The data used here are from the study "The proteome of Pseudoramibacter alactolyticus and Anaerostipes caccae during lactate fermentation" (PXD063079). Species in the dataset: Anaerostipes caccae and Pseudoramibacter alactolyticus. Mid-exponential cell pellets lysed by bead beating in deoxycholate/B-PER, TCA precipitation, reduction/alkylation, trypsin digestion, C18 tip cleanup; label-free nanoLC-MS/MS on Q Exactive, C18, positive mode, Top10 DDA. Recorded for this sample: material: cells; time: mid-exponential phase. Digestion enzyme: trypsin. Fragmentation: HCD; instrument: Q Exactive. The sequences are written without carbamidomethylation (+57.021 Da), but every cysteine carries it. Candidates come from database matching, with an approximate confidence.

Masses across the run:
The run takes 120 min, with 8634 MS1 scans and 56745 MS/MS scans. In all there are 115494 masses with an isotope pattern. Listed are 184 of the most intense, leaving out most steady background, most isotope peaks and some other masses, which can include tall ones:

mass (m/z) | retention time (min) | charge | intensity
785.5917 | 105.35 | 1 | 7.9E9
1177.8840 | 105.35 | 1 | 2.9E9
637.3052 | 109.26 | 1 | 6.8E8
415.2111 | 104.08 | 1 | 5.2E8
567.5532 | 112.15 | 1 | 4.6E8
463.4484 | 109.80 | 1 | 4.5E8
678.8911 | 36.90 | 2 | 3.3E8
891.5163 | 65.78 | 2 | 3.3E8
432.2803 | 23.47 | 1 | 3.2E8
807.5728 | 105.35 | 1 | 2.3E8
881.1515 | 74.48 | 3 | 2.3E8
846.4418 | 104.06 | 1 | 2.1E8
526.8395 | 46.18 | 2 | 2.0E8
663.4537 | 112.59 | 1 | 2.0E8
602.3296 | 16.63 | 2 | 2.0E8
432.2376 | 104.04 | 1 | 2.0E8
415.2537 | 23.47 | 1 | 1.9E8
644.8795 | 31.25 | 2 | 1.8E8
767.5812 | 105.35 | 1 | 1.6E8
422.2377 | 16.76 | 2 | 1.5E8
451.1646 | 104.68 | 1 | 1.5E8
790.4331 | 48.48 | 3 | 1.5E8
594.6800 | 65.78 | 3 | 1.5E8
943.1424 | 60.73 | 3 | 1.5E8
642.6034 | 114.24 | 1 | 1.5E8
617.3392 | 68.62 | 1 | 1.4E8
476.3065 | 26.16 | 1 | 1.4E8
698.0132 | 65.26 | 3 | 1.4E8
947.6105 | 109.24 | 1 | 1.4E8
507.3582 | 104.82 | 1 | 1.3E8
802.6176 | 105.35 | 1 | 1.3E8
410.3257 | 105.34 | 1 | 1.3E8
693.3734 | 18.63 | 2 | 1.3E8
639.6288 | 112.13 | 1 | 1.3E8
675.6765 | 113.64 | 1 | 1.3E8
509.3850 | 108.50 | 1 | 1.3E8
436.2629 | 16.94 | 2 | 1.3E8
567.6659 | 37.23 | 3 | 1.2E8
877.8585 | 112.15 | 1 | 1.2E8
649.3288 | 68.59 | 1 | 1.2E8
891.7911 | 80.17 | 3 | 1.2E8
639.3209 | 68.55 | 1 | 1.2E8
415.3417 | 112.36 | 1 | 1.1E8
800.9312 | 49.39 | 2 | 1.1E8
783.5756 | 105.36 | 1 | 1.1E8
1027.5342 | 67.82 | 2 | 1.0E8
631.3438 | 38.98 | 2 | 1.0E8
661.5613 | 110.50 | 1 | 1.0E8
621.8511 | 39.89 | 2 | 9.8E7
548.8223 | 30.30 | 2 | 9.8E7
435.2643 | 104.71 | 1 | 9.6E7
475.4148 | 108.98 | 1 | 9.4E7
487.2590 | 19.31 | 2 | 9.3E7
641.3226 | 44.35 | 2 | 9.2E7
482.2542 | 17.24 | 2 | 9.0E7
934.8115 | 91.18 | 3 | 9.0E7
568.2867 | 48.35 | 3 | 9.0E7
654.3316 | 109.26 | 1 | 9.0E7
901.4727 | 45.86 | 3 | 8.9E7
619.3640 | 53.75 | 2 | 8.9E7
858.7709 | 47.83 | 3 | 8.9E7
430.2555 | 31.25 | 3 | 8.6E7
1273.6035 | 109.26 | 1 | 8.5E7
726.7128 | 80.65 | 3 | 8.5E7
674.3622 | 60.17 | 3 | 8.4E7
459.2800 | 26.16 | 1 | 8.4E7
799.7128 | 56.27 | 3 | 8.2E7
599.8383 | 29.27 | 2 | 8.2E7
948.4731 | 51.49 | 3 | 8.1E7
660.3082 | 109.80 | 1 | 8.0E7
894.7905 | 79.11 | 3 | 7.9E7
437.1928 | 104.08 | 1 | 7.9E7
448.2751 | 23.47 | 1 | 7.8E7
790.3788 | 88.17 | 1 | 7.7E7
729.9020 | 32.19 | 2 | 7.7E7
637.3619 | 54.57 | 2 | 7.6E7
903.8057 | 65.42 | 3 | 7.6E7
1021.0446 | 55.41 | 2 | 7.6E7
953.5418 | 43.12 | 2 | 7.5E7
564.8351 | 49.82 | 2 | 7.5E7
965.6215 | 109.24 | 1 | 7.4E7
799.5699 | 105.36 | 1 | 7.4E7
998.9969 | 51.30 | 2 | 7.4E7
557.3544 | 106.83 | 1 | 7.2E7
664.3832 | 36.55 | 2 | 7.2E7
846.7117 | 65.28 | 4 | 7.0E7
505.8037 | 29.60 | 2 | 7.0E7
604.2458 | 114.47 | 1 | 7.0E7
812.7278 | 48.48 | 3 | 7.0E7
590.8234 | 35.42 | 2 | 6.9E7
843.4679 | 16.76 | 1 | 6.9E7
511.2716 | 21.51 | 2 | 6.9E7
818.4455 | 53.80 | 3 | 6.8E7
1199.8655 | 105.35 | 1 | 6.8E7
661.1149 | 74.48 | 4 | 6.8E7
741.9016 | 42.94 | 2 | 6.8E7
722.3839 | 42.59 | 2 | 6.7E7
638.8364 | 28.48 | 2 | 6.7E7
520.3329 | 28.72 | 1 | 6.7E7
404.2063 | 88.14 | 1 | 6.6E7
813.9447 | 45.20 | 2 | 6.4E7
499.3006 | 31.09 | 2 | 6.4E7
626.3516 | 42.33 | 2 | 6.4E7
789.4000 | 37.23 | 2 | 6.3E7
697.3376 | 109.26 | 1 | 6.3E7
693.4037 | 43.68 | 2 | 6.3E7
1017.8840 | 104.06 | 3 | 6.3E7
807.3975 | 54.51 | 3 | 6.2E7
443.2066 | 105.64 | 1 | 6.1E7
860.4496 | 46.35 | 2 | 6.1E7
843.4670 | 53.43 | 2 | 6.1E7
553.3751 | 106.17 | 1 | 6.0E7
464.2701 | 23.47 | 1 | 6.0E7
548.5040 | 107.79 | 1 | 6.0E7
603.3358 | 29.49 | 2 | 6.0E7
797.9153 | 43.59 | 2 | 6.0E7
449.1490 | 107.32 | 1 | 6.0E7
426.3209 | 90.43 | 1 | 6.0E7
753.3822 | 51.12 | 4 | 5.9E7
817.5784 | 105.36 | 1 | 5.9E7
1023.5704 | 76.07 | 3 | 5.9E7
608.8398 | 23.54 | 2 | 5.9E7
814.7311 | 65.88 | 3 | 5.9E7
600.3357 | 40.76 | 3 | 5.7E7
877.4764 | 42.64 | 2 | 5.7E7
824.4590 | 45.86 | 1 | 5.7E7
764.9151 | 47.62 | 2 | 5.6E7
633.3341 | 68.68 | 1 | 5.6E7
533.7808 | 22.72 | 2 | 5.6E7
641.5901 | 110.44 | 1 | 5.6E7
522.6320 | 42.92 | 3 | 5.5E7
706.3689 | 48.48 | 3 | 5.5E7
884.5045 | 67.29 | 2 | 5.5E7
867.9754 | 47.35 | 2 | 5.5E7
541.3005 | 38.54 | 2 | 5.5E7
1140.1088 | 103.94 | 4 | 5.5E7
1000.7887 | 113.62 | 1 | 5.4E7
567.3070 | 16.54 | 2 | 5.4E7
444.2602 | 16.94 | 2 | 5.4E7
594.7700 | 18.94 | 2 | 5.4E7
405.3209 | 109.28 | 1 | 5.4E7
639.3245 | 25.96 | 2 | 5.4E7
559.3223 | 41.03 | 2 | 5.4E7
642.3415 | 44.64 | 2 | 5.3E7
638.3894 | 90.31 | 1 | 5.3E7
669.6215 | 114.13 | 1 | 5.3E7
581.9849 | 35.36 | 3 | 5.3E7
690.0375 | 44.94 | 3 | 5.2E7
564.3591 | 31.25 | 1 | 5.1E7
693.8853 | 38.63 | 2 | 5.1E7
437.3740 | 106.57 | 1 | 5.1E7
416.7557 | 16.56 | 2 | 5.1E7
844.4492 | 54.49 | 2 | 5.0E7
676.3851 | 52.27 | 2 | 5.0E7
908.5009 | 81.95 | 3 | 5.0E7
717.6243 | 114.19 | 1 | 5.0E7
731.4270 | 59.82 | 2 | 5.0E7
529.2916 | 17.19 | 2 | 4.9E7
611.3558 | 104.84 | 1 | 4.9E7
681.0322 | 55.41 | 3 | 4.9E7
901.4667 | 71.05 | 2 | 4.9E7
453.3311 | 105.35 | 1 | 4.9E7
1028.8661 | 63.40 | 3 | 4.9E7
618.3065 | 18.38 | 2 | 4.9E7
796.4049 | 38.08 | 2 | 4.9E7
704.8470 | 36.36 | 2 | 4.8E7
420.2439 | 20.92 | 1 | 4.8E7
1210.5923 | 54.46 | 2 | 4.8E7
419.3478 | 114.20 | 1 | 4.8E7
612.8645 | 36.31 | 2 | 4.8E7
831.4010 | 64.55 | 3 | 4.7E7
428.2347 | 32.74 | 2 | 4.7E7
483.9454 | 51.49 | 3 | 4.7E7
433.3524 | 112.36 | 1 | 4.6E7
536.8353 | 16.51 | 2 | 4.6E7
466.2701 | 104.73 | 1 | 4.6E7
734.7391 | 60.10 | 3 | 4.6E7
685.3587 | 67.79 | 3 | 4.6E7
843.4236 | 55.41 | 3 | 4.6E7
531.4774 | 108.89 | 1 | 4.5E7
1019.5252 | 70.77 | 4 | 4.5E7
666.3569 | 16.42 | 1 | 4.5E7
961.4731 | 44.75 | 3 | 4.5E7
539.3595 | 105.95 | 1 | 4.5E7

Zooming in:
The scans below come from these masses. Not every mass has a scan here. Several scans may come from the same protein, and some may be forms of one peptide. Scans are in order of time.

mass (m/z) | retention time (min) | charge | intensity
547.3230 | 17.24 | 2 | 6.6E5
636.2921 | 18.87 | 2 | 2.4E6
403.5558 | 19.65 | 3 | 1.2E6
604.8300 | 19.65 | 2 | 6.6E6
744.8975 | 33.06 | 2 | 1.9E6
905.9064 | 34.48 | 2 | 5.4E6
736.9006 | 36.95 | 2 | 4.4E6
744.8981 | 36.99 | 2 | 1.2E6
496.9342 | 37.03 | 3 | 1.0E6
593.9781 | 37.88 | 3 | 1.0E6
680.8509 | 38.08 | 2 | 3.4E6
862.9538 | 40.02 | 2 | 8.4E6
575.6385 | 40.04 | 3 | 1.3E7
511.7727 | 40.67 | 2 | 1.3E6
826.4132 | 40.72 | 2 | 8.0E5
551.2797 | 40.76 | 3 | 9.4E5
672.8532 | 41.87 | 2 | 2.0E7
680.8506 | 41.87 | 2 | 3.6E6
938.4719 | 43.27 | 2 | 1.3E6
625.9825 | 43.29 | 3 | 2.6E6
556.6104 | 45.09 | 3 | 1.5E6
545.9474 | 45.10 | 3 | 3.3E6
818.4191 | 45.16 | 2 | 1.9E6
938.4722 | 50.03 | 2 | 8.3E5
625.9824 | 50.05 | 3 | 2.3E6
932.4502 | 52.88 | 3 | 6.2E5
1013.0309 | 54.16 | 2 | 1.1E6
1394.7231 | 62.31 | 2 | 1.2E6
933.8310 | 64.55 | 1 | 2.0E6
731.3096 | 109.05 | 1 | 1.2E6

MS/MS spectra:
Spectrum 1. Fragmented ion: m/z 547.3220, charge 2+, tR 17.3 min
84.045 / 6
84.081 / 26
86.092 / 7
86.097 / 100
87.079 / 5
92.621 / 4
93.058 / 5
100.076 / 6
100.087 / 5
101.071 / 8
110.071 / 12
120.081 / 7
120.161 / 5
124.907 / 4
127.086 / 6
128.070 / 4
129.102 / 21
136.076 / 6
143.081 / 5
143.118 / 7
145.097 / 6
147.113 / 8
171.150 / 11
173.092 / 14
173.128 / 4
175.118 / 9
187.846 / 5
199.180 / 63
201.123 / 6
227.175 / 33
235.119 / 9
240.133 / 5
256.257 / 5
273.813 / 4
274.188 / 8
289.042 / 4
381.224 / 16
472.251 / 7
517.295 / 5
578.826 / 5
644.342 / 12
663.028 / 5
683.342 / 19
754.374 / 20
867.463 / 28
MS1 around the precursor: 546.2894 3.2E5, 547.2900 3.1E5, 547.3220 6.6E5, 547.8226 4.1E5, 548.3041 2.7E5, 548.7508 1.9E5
Annotated peaks: 86.097 = immonium L/I, 199.180 = a2, 227.175 = b2, 867.463 = y8, 84.081 = immonium K-NH3, 129.102 = y1-H2O, 754.374 = y7, 683.342 = y6, 381.224 = y3, 173.092 = int. AT, 110.071 = immonium H, 235.119 = int. PH, 147.113 = y1, 145.097 = int. AT-CO
Candidate peptides: {"IILATSNPHK": 0.85, "something else": 0.15}
Source protein: dITP/XTP pyrophosphatase (rdgB, E6MEU5)

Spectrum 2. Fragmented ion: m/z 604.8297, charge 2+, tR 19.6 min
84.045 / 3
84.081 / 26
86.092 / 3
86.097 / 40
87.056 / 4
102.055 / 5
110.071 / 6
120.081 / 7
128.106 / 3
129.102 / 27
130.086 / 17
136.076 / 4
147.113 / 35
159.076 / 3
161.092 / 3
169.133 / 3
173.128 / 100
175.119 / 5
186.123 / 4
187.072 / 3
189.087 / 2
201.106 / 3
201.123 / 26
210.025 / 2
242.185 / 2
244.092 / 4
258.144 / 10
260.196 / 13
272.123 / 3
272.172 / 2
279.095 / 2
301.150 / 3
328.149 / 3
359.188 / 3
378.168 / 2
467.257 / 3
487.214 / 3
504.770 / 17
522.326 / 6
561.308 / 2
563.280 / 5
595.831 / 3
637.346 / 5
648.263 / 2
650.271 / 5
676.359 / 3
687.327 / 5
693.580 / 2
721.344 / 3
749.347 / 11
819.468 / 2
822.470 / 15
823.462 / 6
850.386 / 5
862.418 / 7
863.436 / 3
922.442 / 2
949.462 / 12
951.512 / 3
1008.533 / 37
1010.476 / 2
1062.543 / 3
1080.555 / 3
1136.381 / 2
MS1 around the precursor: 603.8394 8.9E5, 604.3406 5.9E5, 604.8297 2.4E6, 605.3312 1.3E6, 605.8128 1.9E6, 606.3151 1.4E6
Annotated peaks: 173.128 = a2, 86.097 = immonium L/I, 1008.533 = y9, 147.113 = y1, 129.102 = y1-H2O, 84.081 = immonium K-NH3, 201.123 = b2, 130.086 = y1-NH3, 504.770 = y9(2+), 822.470 = y7, 260.196 = y2, 949.462 = b9, 258.144 = b3, 522.326 = y4, 850.386 = b8, 102.055 = immonium E, 687.327 = b7, 186.123 = int. GK, 136.076 = immonium Y, 244.092 = int. GEG, 467.257 = y8-H2O(2+), 187.072 = int. GE, 1062.543 = b10, 159.076 = int. GE-CO, 951.512 = y8, 301.150 = int. GKD, 84.045 = immonium E-H2O, 242.185 = y2-H2O, 561.308 = y10(2+), 279.095 = int. DY
Candidate peptides: {"SLGEGKDYVIK": 0.99}
Source protein: Putative glycolate oxidase, subunit GlcD (HMP0721_1530, E6MHP5)

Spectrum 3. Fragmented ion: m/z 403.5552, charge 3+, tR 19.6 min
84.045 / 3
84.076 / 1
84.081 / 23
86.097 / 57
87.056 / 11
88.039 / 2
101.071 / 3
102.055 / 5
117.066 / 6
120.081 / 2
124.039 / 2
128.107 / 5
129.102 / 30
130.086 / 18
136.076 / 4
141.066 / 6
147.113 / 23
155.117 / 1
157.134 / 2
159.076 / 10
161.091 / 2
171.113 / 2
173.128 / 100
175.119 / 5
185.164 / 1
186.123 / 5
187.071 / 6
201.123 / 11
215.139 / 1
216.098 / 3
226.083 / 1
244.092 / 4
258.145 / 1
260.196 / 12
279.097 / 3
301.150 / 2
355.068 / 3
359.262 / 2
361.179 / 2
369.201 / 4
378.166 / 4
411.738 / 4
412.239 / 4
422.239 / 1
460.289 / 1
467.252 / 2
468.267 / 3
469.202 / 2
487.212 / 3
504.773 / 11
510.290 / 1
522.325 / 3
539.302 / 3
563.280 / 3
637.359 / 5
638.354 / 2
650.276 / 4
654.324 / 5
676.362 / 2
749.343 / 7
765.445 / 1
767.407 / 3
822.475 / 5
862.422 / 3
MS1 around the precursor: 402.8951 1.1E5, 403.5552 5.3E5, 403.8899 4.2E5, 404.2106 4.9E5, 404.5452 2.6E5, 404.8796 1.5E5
Same neutral mass as scan 2, at another charge and at about the same time. The peaks in common include scan 2's b2, b3, y1, y2, y4, y7 and y9(2+).
Annotated peaks: 173.128 = a2, 86.097 = immonium L/I, 129.102 = y1-H2O, 84.081 = immonium K-NH3, 147.113 = y1, 130.086 = y1-NH3, 260.196 = y2, 504.773 = y9(2+), 201.123 = b2, 159.076 = int. GE-CO, 187.071 = int. GE, 637.359 = y5, 822.475 = y7, 186.123 = int. GK, 102.055 = immonium E, 244.092 = int. GEG, 136.076 = immonium Y, 378.166 = int. DYV, 411.738 = y7(2+), 279.097 = int. DY, 84.045 = immonium E-H2O, 522.325 = y4, 467.252 = y8-H2O(2+), 171.113 = int. LG, 88.039 = immonium D, 359.262 = y3, 301.150 = int. GKD, 226.083 = int. GEG-H2O, 765.445 = y6, 258.145 = b3
Candidate peptides: {"SLGEGKDYVIK": 0.99}
Source protein: Putative glycolate oxidase, subunit GlcD (HMP0721_1530, E6MHP5)

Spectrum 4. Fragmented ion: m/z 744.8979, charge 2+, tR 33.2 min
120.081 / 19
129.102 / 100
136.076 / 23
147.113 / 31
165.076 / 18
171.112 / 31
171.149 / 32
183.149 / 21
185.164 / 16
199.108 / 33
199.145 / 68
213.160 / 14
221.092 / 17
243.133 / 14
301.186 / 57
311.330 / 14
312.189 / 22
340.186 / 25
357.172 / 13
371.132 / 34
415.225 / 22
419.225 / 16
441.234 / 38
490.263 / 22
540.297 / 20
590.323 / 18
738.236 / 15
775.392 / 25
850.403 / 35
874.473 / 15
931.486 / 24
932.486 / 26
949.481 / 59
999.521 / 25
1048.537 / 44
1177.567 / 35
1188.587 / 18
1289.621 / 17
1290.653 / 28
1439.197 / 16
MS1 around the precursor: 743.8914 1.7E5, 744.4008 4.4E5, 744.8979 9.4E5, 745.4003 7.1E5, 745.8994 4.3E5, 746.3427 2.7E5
Annotated peaks: 129.102 = y1-H2O, 301.186 = y3, 147.113 = y1, 999.521 = y9, 415.225 = y4, 490.263 = b4, 120.081 = immonium F, 1188.587 = b10
Candidate peptides: {"KVFDPNM[Oxidation]ILNPGK": 0.90}
Source protein: Putative glycolate oxidase, subunit GlcD (HMP0721_1530, E6MHP5)

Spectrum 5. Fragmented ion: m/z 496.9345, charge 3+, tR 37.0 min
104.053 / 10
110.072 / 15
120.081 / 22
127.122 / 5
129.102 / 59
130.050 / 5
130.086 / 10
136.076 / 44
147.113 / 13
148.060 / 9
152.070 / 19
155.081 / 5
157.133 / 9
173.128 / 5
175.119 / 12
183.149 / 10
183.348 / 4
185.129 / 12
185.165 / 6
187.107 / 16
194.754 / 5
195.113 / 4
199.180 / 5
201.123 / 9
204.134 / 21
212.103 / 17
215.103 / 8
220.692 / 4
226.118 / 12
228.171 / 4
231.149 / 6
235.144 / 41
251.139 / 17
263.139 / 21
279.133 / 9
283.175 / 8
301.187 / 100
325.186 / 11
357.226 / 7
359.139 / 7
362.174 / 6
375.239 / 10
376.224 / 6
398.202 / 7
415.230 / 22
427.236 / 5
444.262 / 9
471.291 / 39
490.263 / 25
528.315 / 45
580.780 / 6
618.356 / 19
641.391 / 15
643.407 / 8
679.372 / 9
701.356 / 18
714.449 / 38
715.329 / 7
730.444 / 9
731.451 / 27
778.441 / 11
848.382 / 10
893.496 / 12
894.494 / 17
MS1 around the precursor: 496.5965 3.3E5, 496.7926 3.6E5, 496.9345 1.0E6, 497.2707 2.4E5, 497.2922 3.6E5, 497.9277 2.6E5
The same neutral mass as scan 4, in a different charge state, but 4 min later. Shared peaks include scan 4's b4, y1, y3 and y4.
Annotated peaks: 301.187 = y3, 129.102 = y1-H2O, 528.315 = y5, 490.263 = b4, 415.230 = y4, 120.081 = immonium F, 204.134 = y2, 701.356 = b6, 187.107 = y2-NH3, 641.391 = y6, 147.113 = y1, 325.186 = int. LNP, 104.053 = immonium M, 130.086 = y1-NH3, 375.239 = b3, 283.175 = y3-H2O, 357.226 = b3-H2O, 359.139 = int. PNM[Oxidation], 398.202 = y4-NH3, 362.174 = int. VFD, 228.171 = b2
Candidate peptides: {"KVFDPNM[Oxidation]ILNPGK": 0.99}
Source protein: Putative glycolate oxidase, subunit GlcD (HMP0721_1530, E6MHP5)

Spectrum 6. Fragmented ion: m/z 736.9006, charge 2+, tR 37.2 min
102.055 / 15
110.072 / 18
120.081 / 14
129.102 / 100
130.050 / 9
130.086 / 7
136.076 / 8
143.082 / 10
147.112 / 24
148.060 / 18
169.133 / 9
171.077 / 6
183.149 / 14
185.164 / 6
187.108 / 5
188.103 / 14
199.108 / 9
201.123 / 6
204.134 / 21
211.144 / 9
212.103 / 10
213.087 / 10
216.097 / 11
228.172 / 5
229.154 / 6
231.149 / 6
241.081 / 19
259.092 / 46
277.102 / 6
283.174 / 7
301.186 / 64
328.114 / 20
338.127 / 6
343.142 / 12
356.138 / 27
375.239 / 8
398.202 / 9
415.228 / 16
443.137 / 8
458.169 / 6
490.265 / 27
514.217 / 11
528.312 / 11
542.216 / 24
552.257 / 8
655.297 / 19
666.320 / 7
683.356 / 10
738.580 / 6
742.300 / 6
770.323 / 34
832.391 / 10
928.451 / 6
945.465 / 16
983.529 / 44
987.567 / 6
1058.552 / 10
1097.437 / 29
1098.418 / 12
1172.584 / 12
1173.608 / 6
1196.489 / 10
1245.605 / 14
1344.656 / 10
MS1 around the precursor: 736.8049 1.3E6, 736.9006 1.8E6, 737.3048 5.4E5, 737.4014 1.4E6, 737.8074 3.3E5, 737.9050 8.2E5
Against scan 4, this peptide measures about 15.99 Da lighter. The peaks in common include scan 4's b4, y1, y3 and y4. Moved by the same mass: that scan's y9 to 983.529.
Annotated peaks: 129.102 = y1-H2O, 301.186 = y3, 983.529 = y9, 490.265 = b4, 147.112 = y1, 204.134 = y2, 415.228 = y4, 120.081 = immonium F, 343.142 = int. PNM, 528.312 = y5, 683.356 = b6-H2O, 832.391 = b7, 398.202 = y4-NH3, 211.144 = b2-NH3, 375.239 = b3, 130.086 = y1-NH3, 283.174 = y3-H2O, 928.451 = b8-NH3, 458.169 = int. DPNM, 187.108 = y2-NH3, 228.172 = b2
Candidate peptides: {"KVFDPNMILNPGK": 0.99}
Source protein: Putative glycolate oxidase, subunit GlcD (HMP0721_1530, E6MHP5)
Probably mixed in: SMHWIDPDDVEE (2+), giving 148.060 = y1, 277.102 = y2, 356.138 = b3, 542.216 = b4, 655.297 = b5, 770.323 = b6, 1097.437 = b9

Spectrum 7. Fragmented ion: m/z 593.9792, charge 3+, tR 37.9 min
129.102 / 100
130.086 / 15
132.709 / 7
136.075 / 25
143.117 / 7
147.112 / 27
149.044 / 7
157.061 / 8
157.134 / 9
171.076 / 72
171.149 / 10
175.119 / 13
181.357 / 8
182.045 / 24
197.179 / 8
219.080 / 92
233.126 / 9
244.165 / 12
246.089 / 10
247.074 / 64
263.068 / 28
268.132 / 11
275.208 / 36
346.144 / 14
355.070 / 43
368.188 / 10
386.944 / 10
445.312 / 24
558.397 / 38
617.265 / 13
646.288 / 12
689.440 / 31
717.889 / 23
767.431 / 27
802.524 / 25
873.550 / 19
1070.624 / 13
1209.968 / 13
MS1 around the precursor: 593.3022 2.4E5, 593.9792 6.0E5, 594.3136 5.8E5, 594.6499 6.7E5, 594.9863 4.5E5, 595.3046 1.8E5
Annotated peaks: 129.102 = y1-H2O, 219.080 = a2, 247.074 = b2, 558.397 = y5, 275.208 = y2, 689.440 = y6, 767.431 = y14(2+), 147.112 = y1, 802.524 = y7, 445.312 = y4, 717.889 = y13(2+), 873.550 = y8, 130.086 = y1-NH3, 346.144 = b3, 646.288 = b6
Candidate peptides: {"DMVGDKNM[Oxidation]ALMLGIKK": 0.99}
Source protein: Putative glycolate oxidase, subunit GlcD (HMP0721_1530, E6MHP5)

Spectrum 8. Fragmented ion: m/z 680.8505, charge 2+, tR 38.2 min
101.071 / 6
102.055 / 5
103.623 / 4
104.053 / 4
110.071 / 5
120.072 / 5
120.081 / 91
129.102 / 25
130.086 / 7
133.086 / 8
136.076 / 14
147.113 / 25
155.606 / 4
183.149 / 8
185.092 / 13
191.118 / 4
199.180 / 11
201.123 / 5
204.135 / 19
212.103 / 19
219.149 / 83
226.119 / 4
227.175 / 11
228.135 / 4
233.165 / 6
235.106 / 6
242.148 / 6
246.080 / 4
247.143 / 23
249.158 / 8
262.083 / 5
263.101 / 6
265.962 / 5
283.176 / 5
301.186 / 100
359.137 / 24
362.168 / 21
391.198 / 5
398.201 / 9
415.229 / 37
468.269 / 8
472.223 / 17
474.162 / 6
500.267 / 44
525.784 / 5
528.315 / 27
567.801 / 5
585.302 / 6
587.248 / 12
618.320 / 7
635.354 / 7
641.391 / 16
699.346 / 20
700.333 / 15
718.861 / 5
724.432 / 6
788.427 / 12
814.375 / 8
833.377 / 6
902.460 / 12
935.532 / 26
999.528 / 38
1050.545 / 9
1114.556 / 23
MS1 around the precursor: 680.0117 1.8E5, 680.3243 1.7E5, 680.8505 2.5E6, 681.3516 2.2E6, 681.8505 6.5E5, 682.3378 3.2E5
Against scan 4, this peptide measures about 128.09 Da lighter. Recurring here: that scan's y1, y3, y4 and y9. Shifted by that mass: scan 4's b4 to 362.168 (b3 here).
Annotated peaks: 301.186 = y3, 120.081 = immonium F, 219.149 = a2, 500.267 = y9(2+), 999.528 = y9, 415.229 = y4, 528.315 = y5, 935.532 = y9-CH4SO, 147.113 = y1, 129.102 = y1-H2O, 359.137 = int. PNM[Oxidation], 1114.556 = y10, 247.143 = b2, 362.168 = b3, 699.346 = int. PNM[Oxidation]ILN, 204.135 = y2, 212.103 = int. PN, 472.223 = int. PNM[Oxidation]I, 641.391 = y6, 902.460 = y8, 788.427 = y7, 227.175 = int. IL, 199.180 = int. IL-CO, 398.201 = y4-NH3, 468.269 = y9-CH4SO(2+), 130.086 = y1-NH3, 263.101 = int. FD, 235.106 = int. FD-CO, 585.302 = int. PNM[Oxidation]IL, 724.432 = y7-CH4SO, 474.162 = int. DPNM[Oxidation], 833.377 = b7, 262.083 = int. NM[Oxidation], 283.176 = y3-H2O, 228.135 = int. LN, 104.053 = immonium M
Candidate peptides: {"VFDPNM[Oxidation]ILNPGK": 0.99}
Source protein: Putative glycolate oxidase, subunit GlcD (HMP0721_1530, E6MHP5)

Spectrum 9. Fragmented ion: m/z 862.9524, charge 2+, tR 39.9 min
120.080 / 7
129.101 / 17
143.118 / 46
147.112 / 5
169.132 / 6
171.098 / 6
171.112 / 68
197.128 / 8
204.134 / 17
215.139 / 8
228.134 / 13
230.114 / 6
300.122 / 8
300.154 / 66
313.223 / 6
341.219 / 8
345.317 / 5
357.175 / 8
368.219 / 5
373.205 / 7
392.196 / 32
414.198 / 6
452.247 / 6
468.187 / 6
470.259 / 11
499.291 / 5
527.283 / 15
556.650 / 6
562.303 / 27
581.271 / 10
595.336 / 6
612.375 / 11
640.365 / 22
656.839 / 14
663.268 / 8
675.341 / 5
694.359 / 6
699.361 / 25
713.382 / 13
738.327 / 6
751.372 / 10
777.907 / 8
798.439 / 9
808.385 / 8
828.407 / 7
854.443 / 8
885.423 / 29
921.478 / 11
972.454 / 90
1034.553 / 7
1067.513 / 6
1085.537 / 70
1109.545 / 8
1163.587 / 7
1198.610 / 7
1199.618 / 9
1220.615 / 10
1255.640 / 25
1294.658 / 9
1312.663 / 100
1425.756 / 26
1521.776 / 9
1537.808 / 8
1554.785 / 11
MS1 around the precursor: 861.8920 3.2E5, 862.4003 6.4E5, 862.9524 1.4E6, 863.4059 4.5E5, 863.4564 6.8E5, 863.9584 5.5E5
Annotated peaks: 1312.663 = y14, 972.454 = y10, 1085.537 = y11, 171.112 = b2, 300.154 = b3, 143.118 = a2, 392.196 = y4, 885.423 = y9, 562.303 = y6, 1425.756 = y15, 699.361 = y7, 1255.640 = y13, 640.365 = b7, 204.134 = y2, 129.101 = y1-H2O, 527.283 = b6, 656.839 = y14(2+), 713.382 = y15(2+), 228.134 = int. LGG, 470.259 = b5, 612.375 = a7, 1554.785 = y16, 1220.615 = b13, 1521.776 = b16, 1294.658 = y14-H2O, 1199.618 = y12 isotope, 357.175 = int. ELGG, 777.907 = y16(2+), 341.219 = int. LGGL, 854.443 = p-NH3(2+), 1163.587 = b12, 1198.610 = y12, 828.407 = y8, 1067.513 = y11-H2O, 452.247 = b5-H2O, 147.112 = y1
Candidate peptides: {"AVELGGLISGEHGIGMGK": 0.99}
Source protein: Putative glycolate oxidase, subunit GlcD (HMP0721_1530, E6MHP5)

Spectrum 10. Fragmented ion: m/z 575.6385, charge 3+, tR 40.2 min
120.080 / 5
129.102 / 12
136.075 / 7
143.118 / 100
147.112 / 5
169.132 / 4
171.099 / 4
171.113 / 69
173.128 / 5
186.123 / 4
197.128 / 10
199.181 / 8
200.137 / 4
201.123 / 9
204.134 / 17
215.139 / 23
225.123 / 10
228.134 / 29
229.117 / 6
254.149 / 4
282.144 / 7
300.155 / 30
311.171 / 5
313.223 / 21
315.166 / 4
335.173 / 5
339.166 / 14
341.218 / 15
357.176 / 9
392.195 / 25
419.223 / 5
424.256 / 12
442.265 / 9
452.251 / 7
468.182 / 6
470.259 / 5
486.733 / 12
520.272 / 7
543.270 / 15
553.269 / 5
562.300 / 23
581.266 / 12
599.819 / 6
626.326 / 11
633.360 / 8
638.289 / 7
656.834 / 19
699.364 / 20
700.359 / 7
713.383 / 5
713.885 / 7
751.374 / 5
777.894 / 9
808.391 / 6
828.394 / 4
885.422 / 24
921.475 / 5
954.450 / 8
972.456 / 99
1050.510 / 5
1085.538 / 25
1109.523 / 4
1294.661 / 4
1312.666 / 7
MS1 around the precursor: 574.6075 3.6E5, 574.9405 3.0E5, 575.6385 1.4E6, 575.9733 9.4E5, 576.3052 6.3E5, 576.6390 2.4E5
Same neutral mass as scan 9, at another charge and at about the same time. Shared peaks include that scan's y8, y9, y10, y11, y14, y14(2+), y15(2+) and y16(2+).
Annotated peaks: 143.118 = a2, 972.456 = y10, 171.113 = b2, 300.155 = b3, 228.134 = int. LGG, 1085.538 = y11, 392.195 = y4, 885.422 = y9, 562.300 = y6, 699.364 = y7, 656.834 = y14(2+), 204.134 = y2, 341.218 = int. LGGL, 543.270 = y11(2+), 486.733 = y10(2+), 129.102 = y1-H2O, 442.265 = a5, 777.894 = y16(2+), 201.123 = int. IS, 357.176 = int. ELGG, 954.450 = y10-H2O, 282.144 = b3-H2O, 713.885 = y15(2+) isotope, 452.251 = b5-H2O, 1312.666 = y14, 599.819 = y12(2+), 229.117 = int. VE, 335.173 = y3, 713.383 = y15(2+), 470.259 = b5, 147.112 = y1, 173.128 = int. IS-CO, 1294.661 = y14-H2O, 828.394 = y8, 186.123 = y2-H2O
Candidate peptides: {"AVELGGLISGEHGIGMGK": 0.99}
Source protein: Putative glycolate oxidase, subunit GlcD (HMP0721_1530, E6MHP5)

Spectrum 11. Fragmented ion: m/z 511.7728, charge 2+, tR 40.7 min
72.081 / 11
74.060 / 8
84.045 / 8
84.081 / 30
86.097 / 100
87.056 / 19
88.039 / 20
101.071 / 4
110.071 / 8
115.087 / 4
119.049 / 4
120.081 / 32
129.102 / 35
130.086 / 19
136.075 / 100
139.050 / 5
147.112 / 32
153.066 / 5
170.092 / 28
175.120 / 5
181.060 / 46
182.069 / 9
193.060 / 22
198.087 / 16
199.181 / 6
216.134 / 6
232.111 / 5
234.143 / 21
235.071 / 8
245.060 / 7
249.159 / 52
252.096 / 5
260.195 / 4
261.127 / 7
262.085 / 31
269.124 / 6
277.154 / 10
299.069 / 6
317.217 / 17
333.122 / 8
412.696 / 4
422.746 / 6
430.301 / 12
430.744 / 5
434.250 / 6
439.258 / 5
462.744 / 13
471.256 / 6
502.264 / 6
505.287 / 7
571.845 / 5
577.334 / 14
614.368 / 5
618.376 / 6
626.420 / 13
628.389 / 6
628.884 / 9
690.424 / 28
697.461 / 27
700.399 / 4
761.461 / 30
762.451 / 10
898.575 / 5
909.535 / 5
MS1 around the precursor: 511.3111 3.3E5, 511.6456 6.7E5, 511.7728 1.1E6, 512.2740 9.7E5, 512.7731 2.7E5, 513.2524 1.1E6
Annotated peaks: 86.097 = immonium L/I, 129.102 = y1-H2O, 147.112 = y1, 262.085 = b2, 84.081 = immonium K-NH3, 761.461 = y7, 690.424 = y6, 697.461 = y7-CH4SO, 130.086 = y1-NH3, 87.056 = a1, 317.217 = y3, 198.087 = b2-CH4SO, 577.334 = y5, 626.420 = y6-CH4SO, 430.301 = y4, 333.122 = b3, 245.060 = b2-NH3, 269.124 = b3-CH4SO, 260.195 = y2
Candidate peptides: {"NM[Oxidation]ALM[Oxidation]LGIK": 0.99}
Source protein: Putative glycolate oxidase, subunit GlcD (HMP0721_1530, E6MHP5)

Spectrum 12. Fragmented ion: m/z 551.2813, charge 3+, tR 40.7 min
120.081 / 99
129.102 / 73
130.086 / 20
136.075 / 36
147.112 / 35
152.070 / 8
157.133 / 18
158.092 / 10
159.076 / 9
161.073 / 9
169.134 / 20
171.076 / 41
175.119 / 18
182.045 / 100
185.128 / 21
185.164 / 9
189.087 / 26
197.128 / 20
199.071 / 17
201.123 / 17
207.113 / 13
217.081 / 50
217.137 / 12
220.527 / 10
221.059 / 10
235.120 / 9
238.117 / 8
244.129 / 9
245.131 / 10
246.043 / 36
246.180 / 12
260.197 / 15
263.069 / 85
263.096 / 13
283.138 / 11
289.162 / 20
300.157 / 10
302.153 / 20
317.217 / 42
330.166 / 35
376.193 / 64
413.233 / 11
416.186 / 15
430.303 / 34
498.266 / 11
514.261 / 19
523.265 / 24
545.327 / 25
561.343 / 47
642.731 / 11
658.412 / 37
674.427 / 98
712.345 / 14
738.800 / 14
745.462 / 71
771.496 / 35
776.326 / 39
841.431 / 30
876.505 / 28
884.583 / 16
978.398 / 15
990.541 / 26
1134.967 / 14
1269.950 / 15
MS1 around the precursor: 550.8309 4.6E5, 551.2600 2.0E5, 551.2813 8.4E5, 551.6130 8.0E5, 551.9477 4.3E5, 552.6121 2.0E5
Relative to scan 7, this peptide measures about 128.09 Da lighter. Recurring here: that scan's y1. Shifted by that mass: that scan's y4 to 317.217 (y3 here), y5 to 430.303 (y4 here), y6 to 561.343 (y5 here), y7 to 674.427 (y6 here), y8 to 745.462 (y7 here).
Annotated peaks: 674.427 = y6, 263.069 = b2, 129.102 = y1-H2O, 745.462 = y7, 561.343 = y5, 317.217 = y3, 776.326 = b7, 147.112 = y1, 430.303 = y4, 876.505 = y8, 990.541 = y9, 130.086 = y1-NH3, 302.153 = int. MLG, 199.071 = b2-CH4SO, 260.197 = y2, 978.398 = b9
Candidate peptides: {"DM[Oxidation]VGDKNMALMLGIK": 0.99}
Source protein: Putative glycolate oxidase, subunit GlcD (HMP0721_1530, E6MHP5)

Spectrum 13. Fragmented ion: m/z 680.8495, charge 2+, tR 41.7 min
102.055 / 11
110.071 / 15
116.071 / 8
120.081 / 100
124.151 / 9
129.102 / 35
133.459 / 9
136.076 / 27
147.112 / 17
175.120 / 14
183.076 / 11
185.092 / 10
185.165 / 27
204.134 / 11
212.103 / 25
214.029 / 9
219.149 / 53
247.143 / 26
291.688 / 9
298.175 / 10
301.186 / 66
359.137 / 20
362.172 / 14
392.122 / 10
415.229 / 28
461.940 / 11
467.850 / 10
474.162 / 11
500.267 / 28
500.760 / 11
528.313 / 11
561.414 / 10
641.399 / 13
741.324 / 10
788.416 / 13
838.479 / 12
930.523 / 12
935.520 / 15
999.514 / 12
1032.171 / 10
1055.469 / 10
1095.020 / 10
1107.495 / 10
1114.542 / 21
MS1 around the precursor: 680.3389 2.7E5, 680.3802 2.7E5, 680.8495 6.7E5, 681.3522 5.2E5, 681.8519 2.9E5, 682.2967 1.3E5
Same precursor as scan 8, but 4 min later. Shared peaks include scan 8's b3, y1, y2, y3, y4, y5, y6 and y9(2+).
Annotated peaks: 120.081 = immonium F, 301.186 = y3, 219.149 = a2, 129.102 = y1-H2O, 500.267 = y9(2+), 415.229 = y4, 247.143 = b2, 212.103 = int. PN, 359.137 = int. PNM[Oxidation], 147.112 = y1, 362.172 = b3, 641.399 = y6, 838.479 = y8-CH4SO, 528.313 = y5, 474.162 = int. DPNM[Oxidation], 204.134 = y2
Candidate peptides: {"VFDPNM[Oxidation]ILNPGK": 0.99}
Source protein: Putative glycolate oxidase, subunit GlcD (HMP0721_1530, E6MHP5)

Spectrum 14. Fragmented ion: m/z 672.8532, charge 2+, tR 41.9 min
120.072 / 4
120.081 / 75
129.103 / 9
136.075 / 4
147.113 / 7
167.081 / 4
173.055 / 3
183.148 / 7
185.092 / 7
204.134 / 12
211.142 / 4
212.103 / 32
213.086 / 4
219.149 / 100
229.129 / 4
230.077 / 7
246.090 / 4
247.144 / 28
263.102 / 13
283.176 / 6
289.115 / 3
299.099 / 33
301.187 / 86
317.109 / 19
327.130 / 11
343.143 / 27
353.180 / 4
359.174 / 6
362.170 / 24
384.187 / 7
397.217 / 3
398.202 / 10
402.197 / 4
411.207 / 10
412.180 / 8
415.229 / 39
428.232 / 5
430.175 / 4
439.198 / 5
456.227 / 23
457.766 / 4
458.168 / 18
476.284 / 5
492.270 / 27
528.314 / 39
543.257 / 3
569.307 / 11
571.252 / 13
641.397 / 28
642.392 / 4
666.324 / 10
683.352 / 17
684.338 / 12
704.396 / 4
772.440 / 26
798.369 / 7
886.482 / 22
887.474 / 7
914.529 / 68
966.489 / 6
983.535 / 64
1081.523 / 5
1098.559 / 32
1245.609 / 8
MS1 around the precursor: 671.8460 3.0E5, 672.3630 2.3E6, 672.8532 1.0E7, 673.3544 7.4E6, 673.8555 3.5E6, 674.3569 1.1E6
Against scan 13, the neutral mass is about 15.99 Da lighter. Shared peaks include that scan's b2, b3, y1, y2, y3, y4, y5 and y6. Shifted by that mass, divided by the ion's charge: scan 13's y9(2+) to 492.270.
Annotated peaks: 219.149 = a2, 301.187 = y3, 120.081 = immonium F, 983.535 = y9, 415.229 = y4, 528.314 = y5, 212.103 = int. PN, 1098.559 = y10, 641.397 = y6, 247.144 = b2, 343.143 = int. PNM, 492.270 = y9(2+), 772.440 = y7, 362.170 = b3, 456.227 = int. PNMI, 886.482 = y8, 458.168 = int. DPNM, 683.352 = int. PNMILN, 263.102 = int. FD, 204.134 = y2, 327.130 = int. DPN, 569.307 = int. PNMIL, 398.202 = y4-NH3, 129.103 = y1-H2O, 147.113 = y1, 185.092 = int. DP-CO, 283.176 = y3-H2O, 359.174 = int. NMI, 1081.523 = y10-NH3, 213.086 = int. DP, 246.090 = int. NM, 397.217 = y4-H2O
Candidate peptides: {"VFDPNMILNPGK": 0.99}
Source protein: Putative glycolate oxidase, subunit GlcD (HMP0721_1530, E6MHP5)

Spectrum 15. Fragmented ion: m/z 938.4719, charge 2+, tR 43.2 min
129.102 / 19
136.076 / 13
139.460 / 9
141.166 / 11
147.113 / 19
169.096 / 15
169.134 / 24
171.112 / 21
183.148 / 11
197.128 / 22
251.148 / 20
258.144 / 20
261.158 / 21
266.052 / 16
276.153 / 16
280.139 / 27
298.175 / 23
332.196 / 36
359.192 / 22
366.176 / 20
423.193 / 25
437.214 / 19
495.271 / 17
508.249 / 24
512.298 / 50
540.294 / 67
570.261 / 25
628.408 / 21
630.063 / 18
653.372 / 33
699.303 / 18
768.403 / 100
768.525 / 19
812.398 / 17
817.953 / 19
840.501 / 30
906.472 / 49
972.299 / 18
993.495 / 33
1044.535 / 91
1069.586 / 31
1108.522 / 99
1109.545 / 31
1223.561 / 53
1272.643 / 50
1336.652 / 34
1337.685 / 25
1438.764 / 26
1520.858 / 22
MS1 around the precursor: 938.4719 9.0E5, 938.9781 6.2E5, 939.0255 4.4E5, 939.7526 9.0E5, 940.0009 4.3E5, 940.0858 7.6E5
Annotated peaks: 768.403 = b7, 1108.522 = y9, 1044.535 = y9-CH4SO, 540.294 = b5, 1223.561 = y10, 512.298 = a5, 1272.643 = y11-CH4SO, 906.472 = p-CH4SO(2+), 332.196 = b3, 1336.652 = y11, 653.372 = b6, 280.139 = int. AAH, 570.261 = y4, 423.193 = y3, 359.192 = y3-CH4SO, 261.158 = b2, 258.144 = y2-H2O, 251.148 = int. HL, 366.176 = int. HLD, 129.102 = y1-H2O, 147.113 = y1, 437.214 = int. AHLD, 699.303 = y5, 812.398 = y6, 276.153 = y2
Candidate peptides: {"LFAAHLDPQALEFM[Oxidation]EK": 0.99}
Source protein: Putative glycolate oxidase, subunit GlcD (HMP0721_1530, E6MHP5)

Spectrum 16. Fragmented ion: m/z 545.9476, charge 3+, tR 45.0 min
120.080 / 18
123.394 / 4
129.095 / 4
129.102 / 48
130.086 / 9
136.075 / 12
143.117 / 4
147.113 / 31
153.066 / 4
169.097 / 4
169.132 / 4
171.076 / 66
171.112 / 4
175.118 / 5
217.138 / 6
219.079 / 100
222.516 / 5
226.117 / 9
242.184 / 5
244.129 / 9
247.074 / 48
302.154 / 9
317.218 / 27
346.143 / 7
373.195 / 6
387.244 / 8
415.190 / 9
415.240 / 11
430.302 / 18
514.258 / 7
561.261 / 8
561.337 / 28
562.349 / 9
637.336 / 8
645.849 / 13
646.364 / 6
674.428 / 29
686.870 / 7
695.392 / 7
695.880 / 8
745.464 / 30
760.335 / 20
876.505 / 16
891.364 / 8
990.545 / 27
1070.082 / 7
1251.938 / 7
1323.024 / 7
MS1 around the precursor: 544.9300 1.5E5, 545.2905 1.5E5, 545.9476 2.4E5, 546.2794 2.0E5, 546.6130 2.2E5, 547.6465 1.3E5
Relative to scan 12, the neutral mass is about 16.00 Da lighter. Recurring here: scan 12's y1, y3, y4, y5, y6, y7, y8 and y9. Moved by the same mass: that scan's b2 to 247.074, b7 to 760.335.
Annotated peaks: 219.079 = a2, 129.102 = y1-H2O, 247.074 = b2, 147.113 = y1, 745.464 = y7, 674.428 = y6, 561.337 = y5, 990.545 = y9, 317.218 = y3, 760.335 = b7, 430.302 = y4, 876.505 = y8, 645.849 = y12(2+), 415.240 = int. LMLG, 302.154 = int. MLG, 244.129 = int. DK, 415.190 = int. GDKN, 130.086 = y1-NH3, 891.364 = b8, 637.336 = y12-NH3(2+), 686.870 = y13-NH3(2+), 346.143 = b3, 242.184 = y2-H2O, 143.117 = int. LG-CO, 171.112 = int. LG
Candidate peptides: {"DMVGDKNMALMLGIK": 0.99}
Source protein: Putative glycolate oxidase, subunit GlcD (HMP0721_1530, E6MHP5)

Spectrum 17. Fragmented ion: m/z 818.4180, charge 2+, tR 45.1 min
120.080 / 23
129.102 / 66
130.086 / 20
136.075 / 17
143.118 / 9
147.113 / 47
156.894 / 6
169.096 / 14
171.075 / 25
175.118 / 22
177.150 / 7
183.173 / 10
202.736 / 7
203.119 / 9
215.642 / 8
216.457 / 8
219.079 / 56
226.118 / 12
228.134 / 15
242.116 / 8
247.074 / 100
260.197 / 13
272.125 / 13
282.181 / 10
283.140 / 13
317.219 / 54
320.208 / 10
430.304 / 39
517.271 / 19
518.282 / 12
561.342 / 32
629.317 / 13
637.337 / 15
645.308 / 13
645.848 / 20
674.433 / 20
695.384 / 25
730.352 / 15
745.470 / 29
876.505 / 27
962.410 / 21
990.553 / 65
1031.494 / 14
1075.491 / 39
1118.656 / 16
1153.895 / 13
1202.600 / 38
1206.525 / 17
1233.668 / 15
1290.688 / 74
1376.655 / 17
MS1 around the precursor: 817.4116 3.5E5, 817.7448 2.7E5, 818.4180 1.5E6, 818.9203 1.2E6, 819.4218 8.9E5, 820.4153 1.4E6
Same neutral mass as scan 16, in a different charge state and at about the same time. Shared peaks include that scan's y3, y4, y5, y6, y7, y8, y9 and y12(2+).
Annotated peaks: 247.074 = b2, 1290.688 = y12, 129.102 = y1-H2O, 990.553 = y9, 219.079 = a2, 317.219 = y3, 147.113 = y1, 430.304 = y4, 1075.491 = b10, 561.342 = y5, 745.470 = y7, 876.505 = y8, 695.384 = y13(2+), 962.410 = b9, 674.433 = y6, 645.848 = y12(2+), 130.086 = y1-NH3, 1206.525 = b11, 1376.655 = b13, 1118.656 = y10, 1233.668 = y11, 637.337 = y12-NH3(2+), 272.125 = int. VGD, 260.197 = y2
Candidate peptides: {"DMVGDKNMALMLGIK": 0.99}
Source protein: Putative glycolate oxidase, subunit GlcD (HMP0721_1530, E6MHP5)

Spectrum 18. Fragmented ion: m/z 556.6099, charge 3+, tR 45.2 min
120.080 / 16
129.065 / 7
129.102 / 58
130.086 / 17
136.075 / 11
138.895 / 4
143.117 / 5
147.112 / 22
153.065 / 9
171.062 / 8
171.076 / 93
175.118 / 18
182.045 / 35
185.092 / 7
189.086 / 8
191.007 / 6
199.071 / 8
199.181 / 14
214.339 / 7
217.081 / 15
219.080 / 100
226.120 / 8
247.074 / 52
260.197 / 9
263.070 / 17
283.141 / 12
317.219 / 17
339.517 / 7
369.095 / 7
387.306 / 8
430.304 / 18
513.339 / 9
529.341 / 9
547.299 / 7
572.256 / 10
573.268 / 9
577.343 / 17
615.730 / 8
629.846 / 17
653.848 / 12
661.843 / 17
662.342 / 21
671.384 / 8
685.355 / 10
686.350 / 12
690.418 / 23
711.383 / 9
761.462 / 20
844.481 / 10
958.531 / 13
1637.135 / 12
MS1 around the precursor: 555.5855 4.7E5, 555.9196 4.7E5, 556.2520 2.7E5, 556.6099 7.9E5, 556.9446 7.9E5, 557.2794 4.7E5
Against scan 12, the neutral mass is about 15.99 Da heavier. Shared peaks include scan 12's y1, y2, y3 and y4. Moved by the same mass: that scan's y5 to 577.343, y6 to 690.418, y7 to 761.462.
Annotated peaks: 219.080 = a2, 129.102 = y1-H2O, 247.074 = b2, 690.418 = y6, 147.112 = y1, 662.342 = y12(2+) isotope, 761.462 = y7, 430.304 = y4, 317.219 = y3, 629.846 = y12-CH4SO(2+), 577.343 = y5, 661.843 = y12(2+), 130.086 = y1-NH3, 711.383 = y13(2+), 513.339 = y5-CH4SO, 260.197 = y2
Candidate peptides: {"DMVGDKNM[Oxidation]ALM[Oxidation]LGIK": 0.95}
Source protein: Putative glycolate oxidase, subunit GlcD (HMP0721_1530, E6MHP5)

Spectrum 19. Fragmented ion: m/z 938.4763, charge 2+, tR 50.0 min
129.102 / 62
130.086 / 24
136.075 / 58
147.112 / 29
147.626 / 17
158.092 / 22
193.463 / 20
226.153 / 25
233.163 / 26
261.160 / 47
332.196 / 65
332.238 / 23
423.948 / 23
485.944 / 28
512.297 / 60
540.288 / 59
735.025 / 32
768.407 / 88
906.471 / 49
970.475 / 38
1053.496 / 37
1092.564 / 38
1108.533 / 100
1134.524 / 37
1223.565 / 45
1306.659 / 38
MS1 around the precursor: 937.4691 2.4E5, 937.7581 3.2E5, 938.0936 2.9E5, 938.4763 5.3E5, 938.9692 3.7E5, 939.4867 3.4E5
The same precursor as scan 15, but 7 min later. Shared peaks include scan 15's b2, b3, b5, b7, y1, y9 and y10.
Annotated peaks: 1108.533 = y9, 768.407 = b7, 332.196 = b3, 129.102 = y1-H2O, 512.297 = a5, 540.288 = b5, 906.471 = p-CH4SO(2+), 261.160 = b2, 1223.565 = y10, 1306.659 = b12, 147.112 = y1, 233.163 = a2, 130.086 = y1-NH3
Candidate peptides: {"LFAAHLDPQALEFM[Oxidation]EK": 0.90}
Source protein: Putative glycolate oxidase, subunit GlcD (HMP0721_1530, E6MHP5)

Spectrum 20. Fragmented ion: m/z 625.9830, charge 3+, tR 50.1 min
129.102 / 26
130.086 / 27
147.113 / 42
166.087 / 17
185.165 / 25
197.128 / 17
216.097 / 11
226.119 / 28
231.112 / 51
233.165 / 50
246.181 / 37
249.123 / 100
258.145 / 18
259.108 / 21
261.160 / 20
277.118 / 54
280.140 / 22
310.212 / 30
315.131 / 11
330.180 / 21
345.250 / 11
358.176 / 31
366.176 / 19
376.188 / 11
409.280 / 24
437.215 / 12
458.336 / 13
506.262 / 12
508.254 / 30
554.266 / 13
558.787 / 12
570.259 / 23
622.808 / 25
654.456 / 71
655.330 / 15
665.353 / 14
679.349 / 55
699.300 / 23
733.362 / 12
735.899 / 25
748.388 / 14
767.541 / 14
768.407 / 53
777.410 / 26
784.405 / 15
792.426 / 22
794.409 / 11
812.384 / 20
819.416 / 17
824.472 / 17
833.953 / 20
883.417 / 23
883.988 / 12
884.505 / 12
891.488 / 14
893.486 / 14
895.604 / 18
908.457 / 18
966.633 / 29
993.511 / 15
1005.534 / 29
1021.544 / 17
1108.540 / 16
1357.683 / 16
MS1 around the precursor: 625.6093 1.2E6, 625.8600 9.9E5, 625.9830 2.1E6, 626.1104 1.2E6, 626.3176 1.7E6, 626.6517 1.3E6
The same neutral mass as scan 15, at another charge, but 7 min later. The peaks in common include scan 15's b2, b7, y1, y4, y5, y6 and y9.
Annotated peaks: 277.118 = y4-NH3(2+), 768.407 = b7, 233.165 = a2, 147.113 = y1, 130.086 = y1-NH3, 129.102 = y1-H2O, 570.259 = y4, 883.417 = y7, 699.300 = y5, 280.140 = int. AAH, 812.384 = y6, 261.160 = b2, 366.176 = int. HLD, 258.145 = y2-H2O, 1108.540 = y9, 993.511 = b9, 748.388 = y6-CH4SO, 437.215 = int. AHLD, 506.262 = y4-CH4SO
Candidate peptides: {"LFAAHLDPQALEFM[Oxidation]EK": 0.90}
Source protein: Putative glycolate oxidase, subunit GlcD (HMP0721_1530, E6MHP5)

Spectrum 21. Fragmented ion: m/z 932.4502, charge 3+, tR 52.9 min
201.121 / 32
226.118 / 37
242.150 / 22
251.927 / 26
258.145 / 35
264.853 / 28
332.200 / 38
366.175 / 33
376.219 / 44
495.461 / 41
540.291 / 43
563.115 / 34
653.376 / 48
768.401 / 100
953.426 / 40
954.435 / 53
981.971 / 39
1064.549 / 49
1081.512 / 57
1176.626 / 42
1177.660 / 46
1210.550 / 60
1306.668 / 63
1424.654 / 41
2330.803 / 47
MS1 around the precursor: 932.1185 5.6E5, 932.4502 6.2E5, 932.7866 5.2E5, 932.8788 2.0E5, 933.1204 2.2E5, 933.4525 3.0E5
Annotated peaks: 768.401 = b7, 1306.668 = b12, 1210.550 = y10, 1081.512 = y9, 954.435 = y8 isotope, 1064.549 = b10, 653.376 = b6, 376.219 = y3, 540.291 = b5, 953.426 = y8, 332.200 = b3, 226.118 = int. PQ, 258.145 = y2-NH3, 366.175 = int. HLD, 201.121 = int. VT
Candidate peptides: {"LFAAHLDPQALEFMEKDVTM[Oxidation]DTQK with an M+1 precursor": 0.90}
Source protein: Putative glycolate oxidase, subunit GlcD (HMP0721_1530, E6MHP5)

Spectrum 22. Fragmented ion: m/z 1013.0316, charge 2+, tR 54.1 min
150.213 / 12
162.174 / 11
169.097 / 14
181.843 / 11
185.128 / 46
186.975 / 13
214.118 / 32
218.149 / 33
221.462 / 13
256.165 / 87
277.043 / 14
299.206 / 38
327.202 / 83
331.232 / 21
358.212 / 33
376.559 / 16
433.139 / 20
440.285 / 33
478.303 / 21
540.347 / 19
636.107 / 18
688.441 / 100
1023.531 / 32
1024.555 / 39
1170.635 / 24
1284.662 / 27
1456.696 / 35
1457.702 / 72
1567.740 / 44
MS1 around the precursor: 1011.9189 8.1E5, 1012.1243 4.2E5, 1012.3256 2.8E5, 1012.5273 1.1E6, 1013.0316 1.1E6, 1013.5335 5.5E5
Annotated peaks: 688.441 = y6, 256.165 = b3, 327.202 = b4, 1457.702 = y14 isotope, 185.128 = b2, 1567.740 = y15-NH3, 299.206 = a4, 1456.696 = y14, 218.149 = y2, 358.212 = int. PLF, 440.285 = b5, 214.118 = int. AAA, 1284.662 = y12, 331.232 = y3, 478.303 = y4
Candidate peptides: {"IAAALQGDGGFGYDPLFIAK with an M+1 precursor": 0.99}
Source protein: dITP/XTP pyrophosphatase (rdgB, E6MEU5)

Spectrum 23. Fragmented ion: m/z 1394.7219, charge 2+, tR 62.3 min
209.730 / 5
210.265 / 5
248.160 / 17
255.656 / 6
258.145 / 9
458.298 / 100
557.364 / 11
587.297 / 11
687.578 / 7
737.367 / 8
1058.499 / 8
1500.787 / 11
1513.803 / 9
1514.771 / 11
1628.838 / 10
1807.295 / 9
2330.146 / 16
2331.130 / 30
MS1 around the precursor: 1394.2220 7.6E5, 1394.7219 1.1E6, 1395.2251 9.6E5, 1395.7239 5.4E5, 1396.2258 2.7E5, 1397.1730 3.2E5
Annotated peaks: 458.298 = y4, 248.160 = y2, 2330.146 = b21, 587.297 = b6, 1500.787 = y13, 557.364 = y5, 1628.838 = b15, 258.145 = b3, 1513.803 = b14, 1058.499 = b10
Candidate peptides: {"SGLLDTIEDNTKLLDECDVVVPITK with an M+1 precursor": 0.90}
Source protein: Putative glycolate oxidase, subunit GlcD (HMP0721_1530, E6MHP5)

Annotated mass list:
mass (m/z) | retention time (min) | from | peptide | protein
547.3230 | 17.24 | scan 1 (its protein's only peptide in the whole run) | IILATSNPHK | rdgB (rests on one peptide)
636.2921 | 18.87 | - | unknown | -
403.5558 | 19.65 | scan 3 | SLGEGKDYVIK | Putative glycolate oxidase, subunit GlcD (E6MHP5)
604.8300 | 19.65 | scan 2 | SLGEGKDYVIK | Putative glycolate oxidase, subunit GlcD (E6MHP5)
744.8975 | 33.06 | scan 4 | KVFDPNM[Oxidation]ILNPGK | Putative glycolate oxidase, subunit GlcD (E6MHP5)
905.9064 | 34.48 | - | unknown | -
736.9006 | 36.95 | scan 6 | KVFDPNMILNPGK | Putative glycolate oxidase, subunit GlcD (E6MHP5)
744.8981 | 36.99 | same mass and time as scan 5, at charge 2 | KVFDPNM[Oxidation]ILNPGK | Putative glycolate oxidase, subunit GlcD (E6MHP5)
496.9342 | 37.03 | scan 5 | KVFDPNM[Oxidation]ILNPGK | Putative glycolate oxidase, subunit GlcD (E6MHP5)
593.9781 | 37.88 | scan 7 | DMVGDKNM[Oxidation]ALMLGIKK | Putative glycolate oxidase, subunit GlcD (E6MHP5)
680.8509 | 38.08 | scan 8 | VFDPNM[Oxidation]ILNPGK | Putative glycolate oxidase, subunit GlcD (E6MHP5)
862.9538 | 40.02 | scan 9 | AVELGGLISGEHGIGMGK | Putative glycolate oxidase, subunit GlcD (E6MHP5)
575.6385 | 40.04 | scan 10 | AVELGGLISGEHGIGMGK | Putative glycolate oxidase, subunit GlcD (E6MHP5)
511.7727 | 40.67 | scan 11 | NM[Oxidation]ALM[Oxidation]LGIK | Putative glycolate oxidase, subunit GlcD (E6MHP5)
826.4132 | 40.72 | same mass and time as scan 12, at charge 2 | DM[Oxidation]VGDKNMALMLGIK | Putative glycolate oxidase, subunit GlcD (E6MHP5)
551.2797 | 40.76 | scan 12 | DM[Oxidation]VGDKNMALMLGIK | Putative glycolate oxidase, subunit GlcD (E6MHP5)
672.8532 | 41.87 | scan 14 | VFDPNMILNPGK | Putative glycolate oxidase, subunit GlcD (E6MHP5)
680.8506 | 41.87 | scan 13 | VFDPNM[Oxidation]ILNPGK | Putative glycolate oxidase, subunit GlcD (E6MHP5)
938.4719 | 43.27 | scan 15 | LFAAHLDPQALEFM[Oxidation]EK | Putative glycolate oxidase, subunit GlcD (E6MHP5)
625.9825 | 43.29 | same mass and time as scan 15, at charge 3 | LFAAHLDPQALEFM[Oxidation]EK | Putative glycolate oxidase, subunit GlcD (E6MHP5)
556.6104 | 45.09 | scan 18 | DMVGDKNM[Oxidation]ALM[Oxidation]LGIK | Putative glycolate oxidase, subunit GlcD (E6MHP5)
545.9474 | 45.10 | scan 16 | DMVGDKNMALMLGIK | Putative glycolate oxidase, subunit GlcD (E6MHP5)
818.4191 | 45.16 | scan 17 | DMVGDKNMALMLGIK | Putative glycolate oxidase, subunit GlcD (E6MHP5)
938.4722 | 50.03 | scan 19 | LFAAHLDPQALEFM[Oxidation]EK | Putative glycolate oxidase, subunit GlcD (E6MHP5)
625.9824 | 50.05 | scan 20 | LFAAHLDPQALEFM[Oxidation]EK | Putative glycolate oxidase, subunit GlcD (E6MHP5)
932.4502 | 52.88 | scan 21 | LFAAHLDPQALEFMEKDVTM[Oxidation]DTQK with an M+1 precursor | Putative glycolate oxidase, subunit GlcD (E6MHP5)
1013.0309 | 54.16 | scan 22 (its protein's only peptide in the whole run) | IAAALQGDGGFGYDPLFIAK with an M+1 precursor | rdgB (rests on one peptide)
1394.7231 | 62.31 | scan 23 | SGLLDTIEDNTKLLDECDVVVPITK with an M+1 precursor | Putative glycolate oxidase, subunit GlcD (E6MHP5)
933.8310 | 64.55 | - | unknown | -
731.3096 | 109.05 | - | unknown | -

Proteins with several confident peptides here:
- Scans 1 and 22: 2 peptides of dITP/XTP pyrophosphatase (rdgB, E6MEU5). These scans cover residues 6-15 and 147-166 of its 204 residues.
- Scans 2, 3, 4, 5, 6, 7, 8, 9, 10, 11, 12, 13, 14, 15, 16, 17, 18, 19, 20, 21 and 23: 10 peptides of Putative glycolate oxidase, subunit GlcD (HMP0721_1530, E6MHP5). These scans cover residues 246-269, 337-361, 371-381, 420-437 and 443-470 of its 478 residues.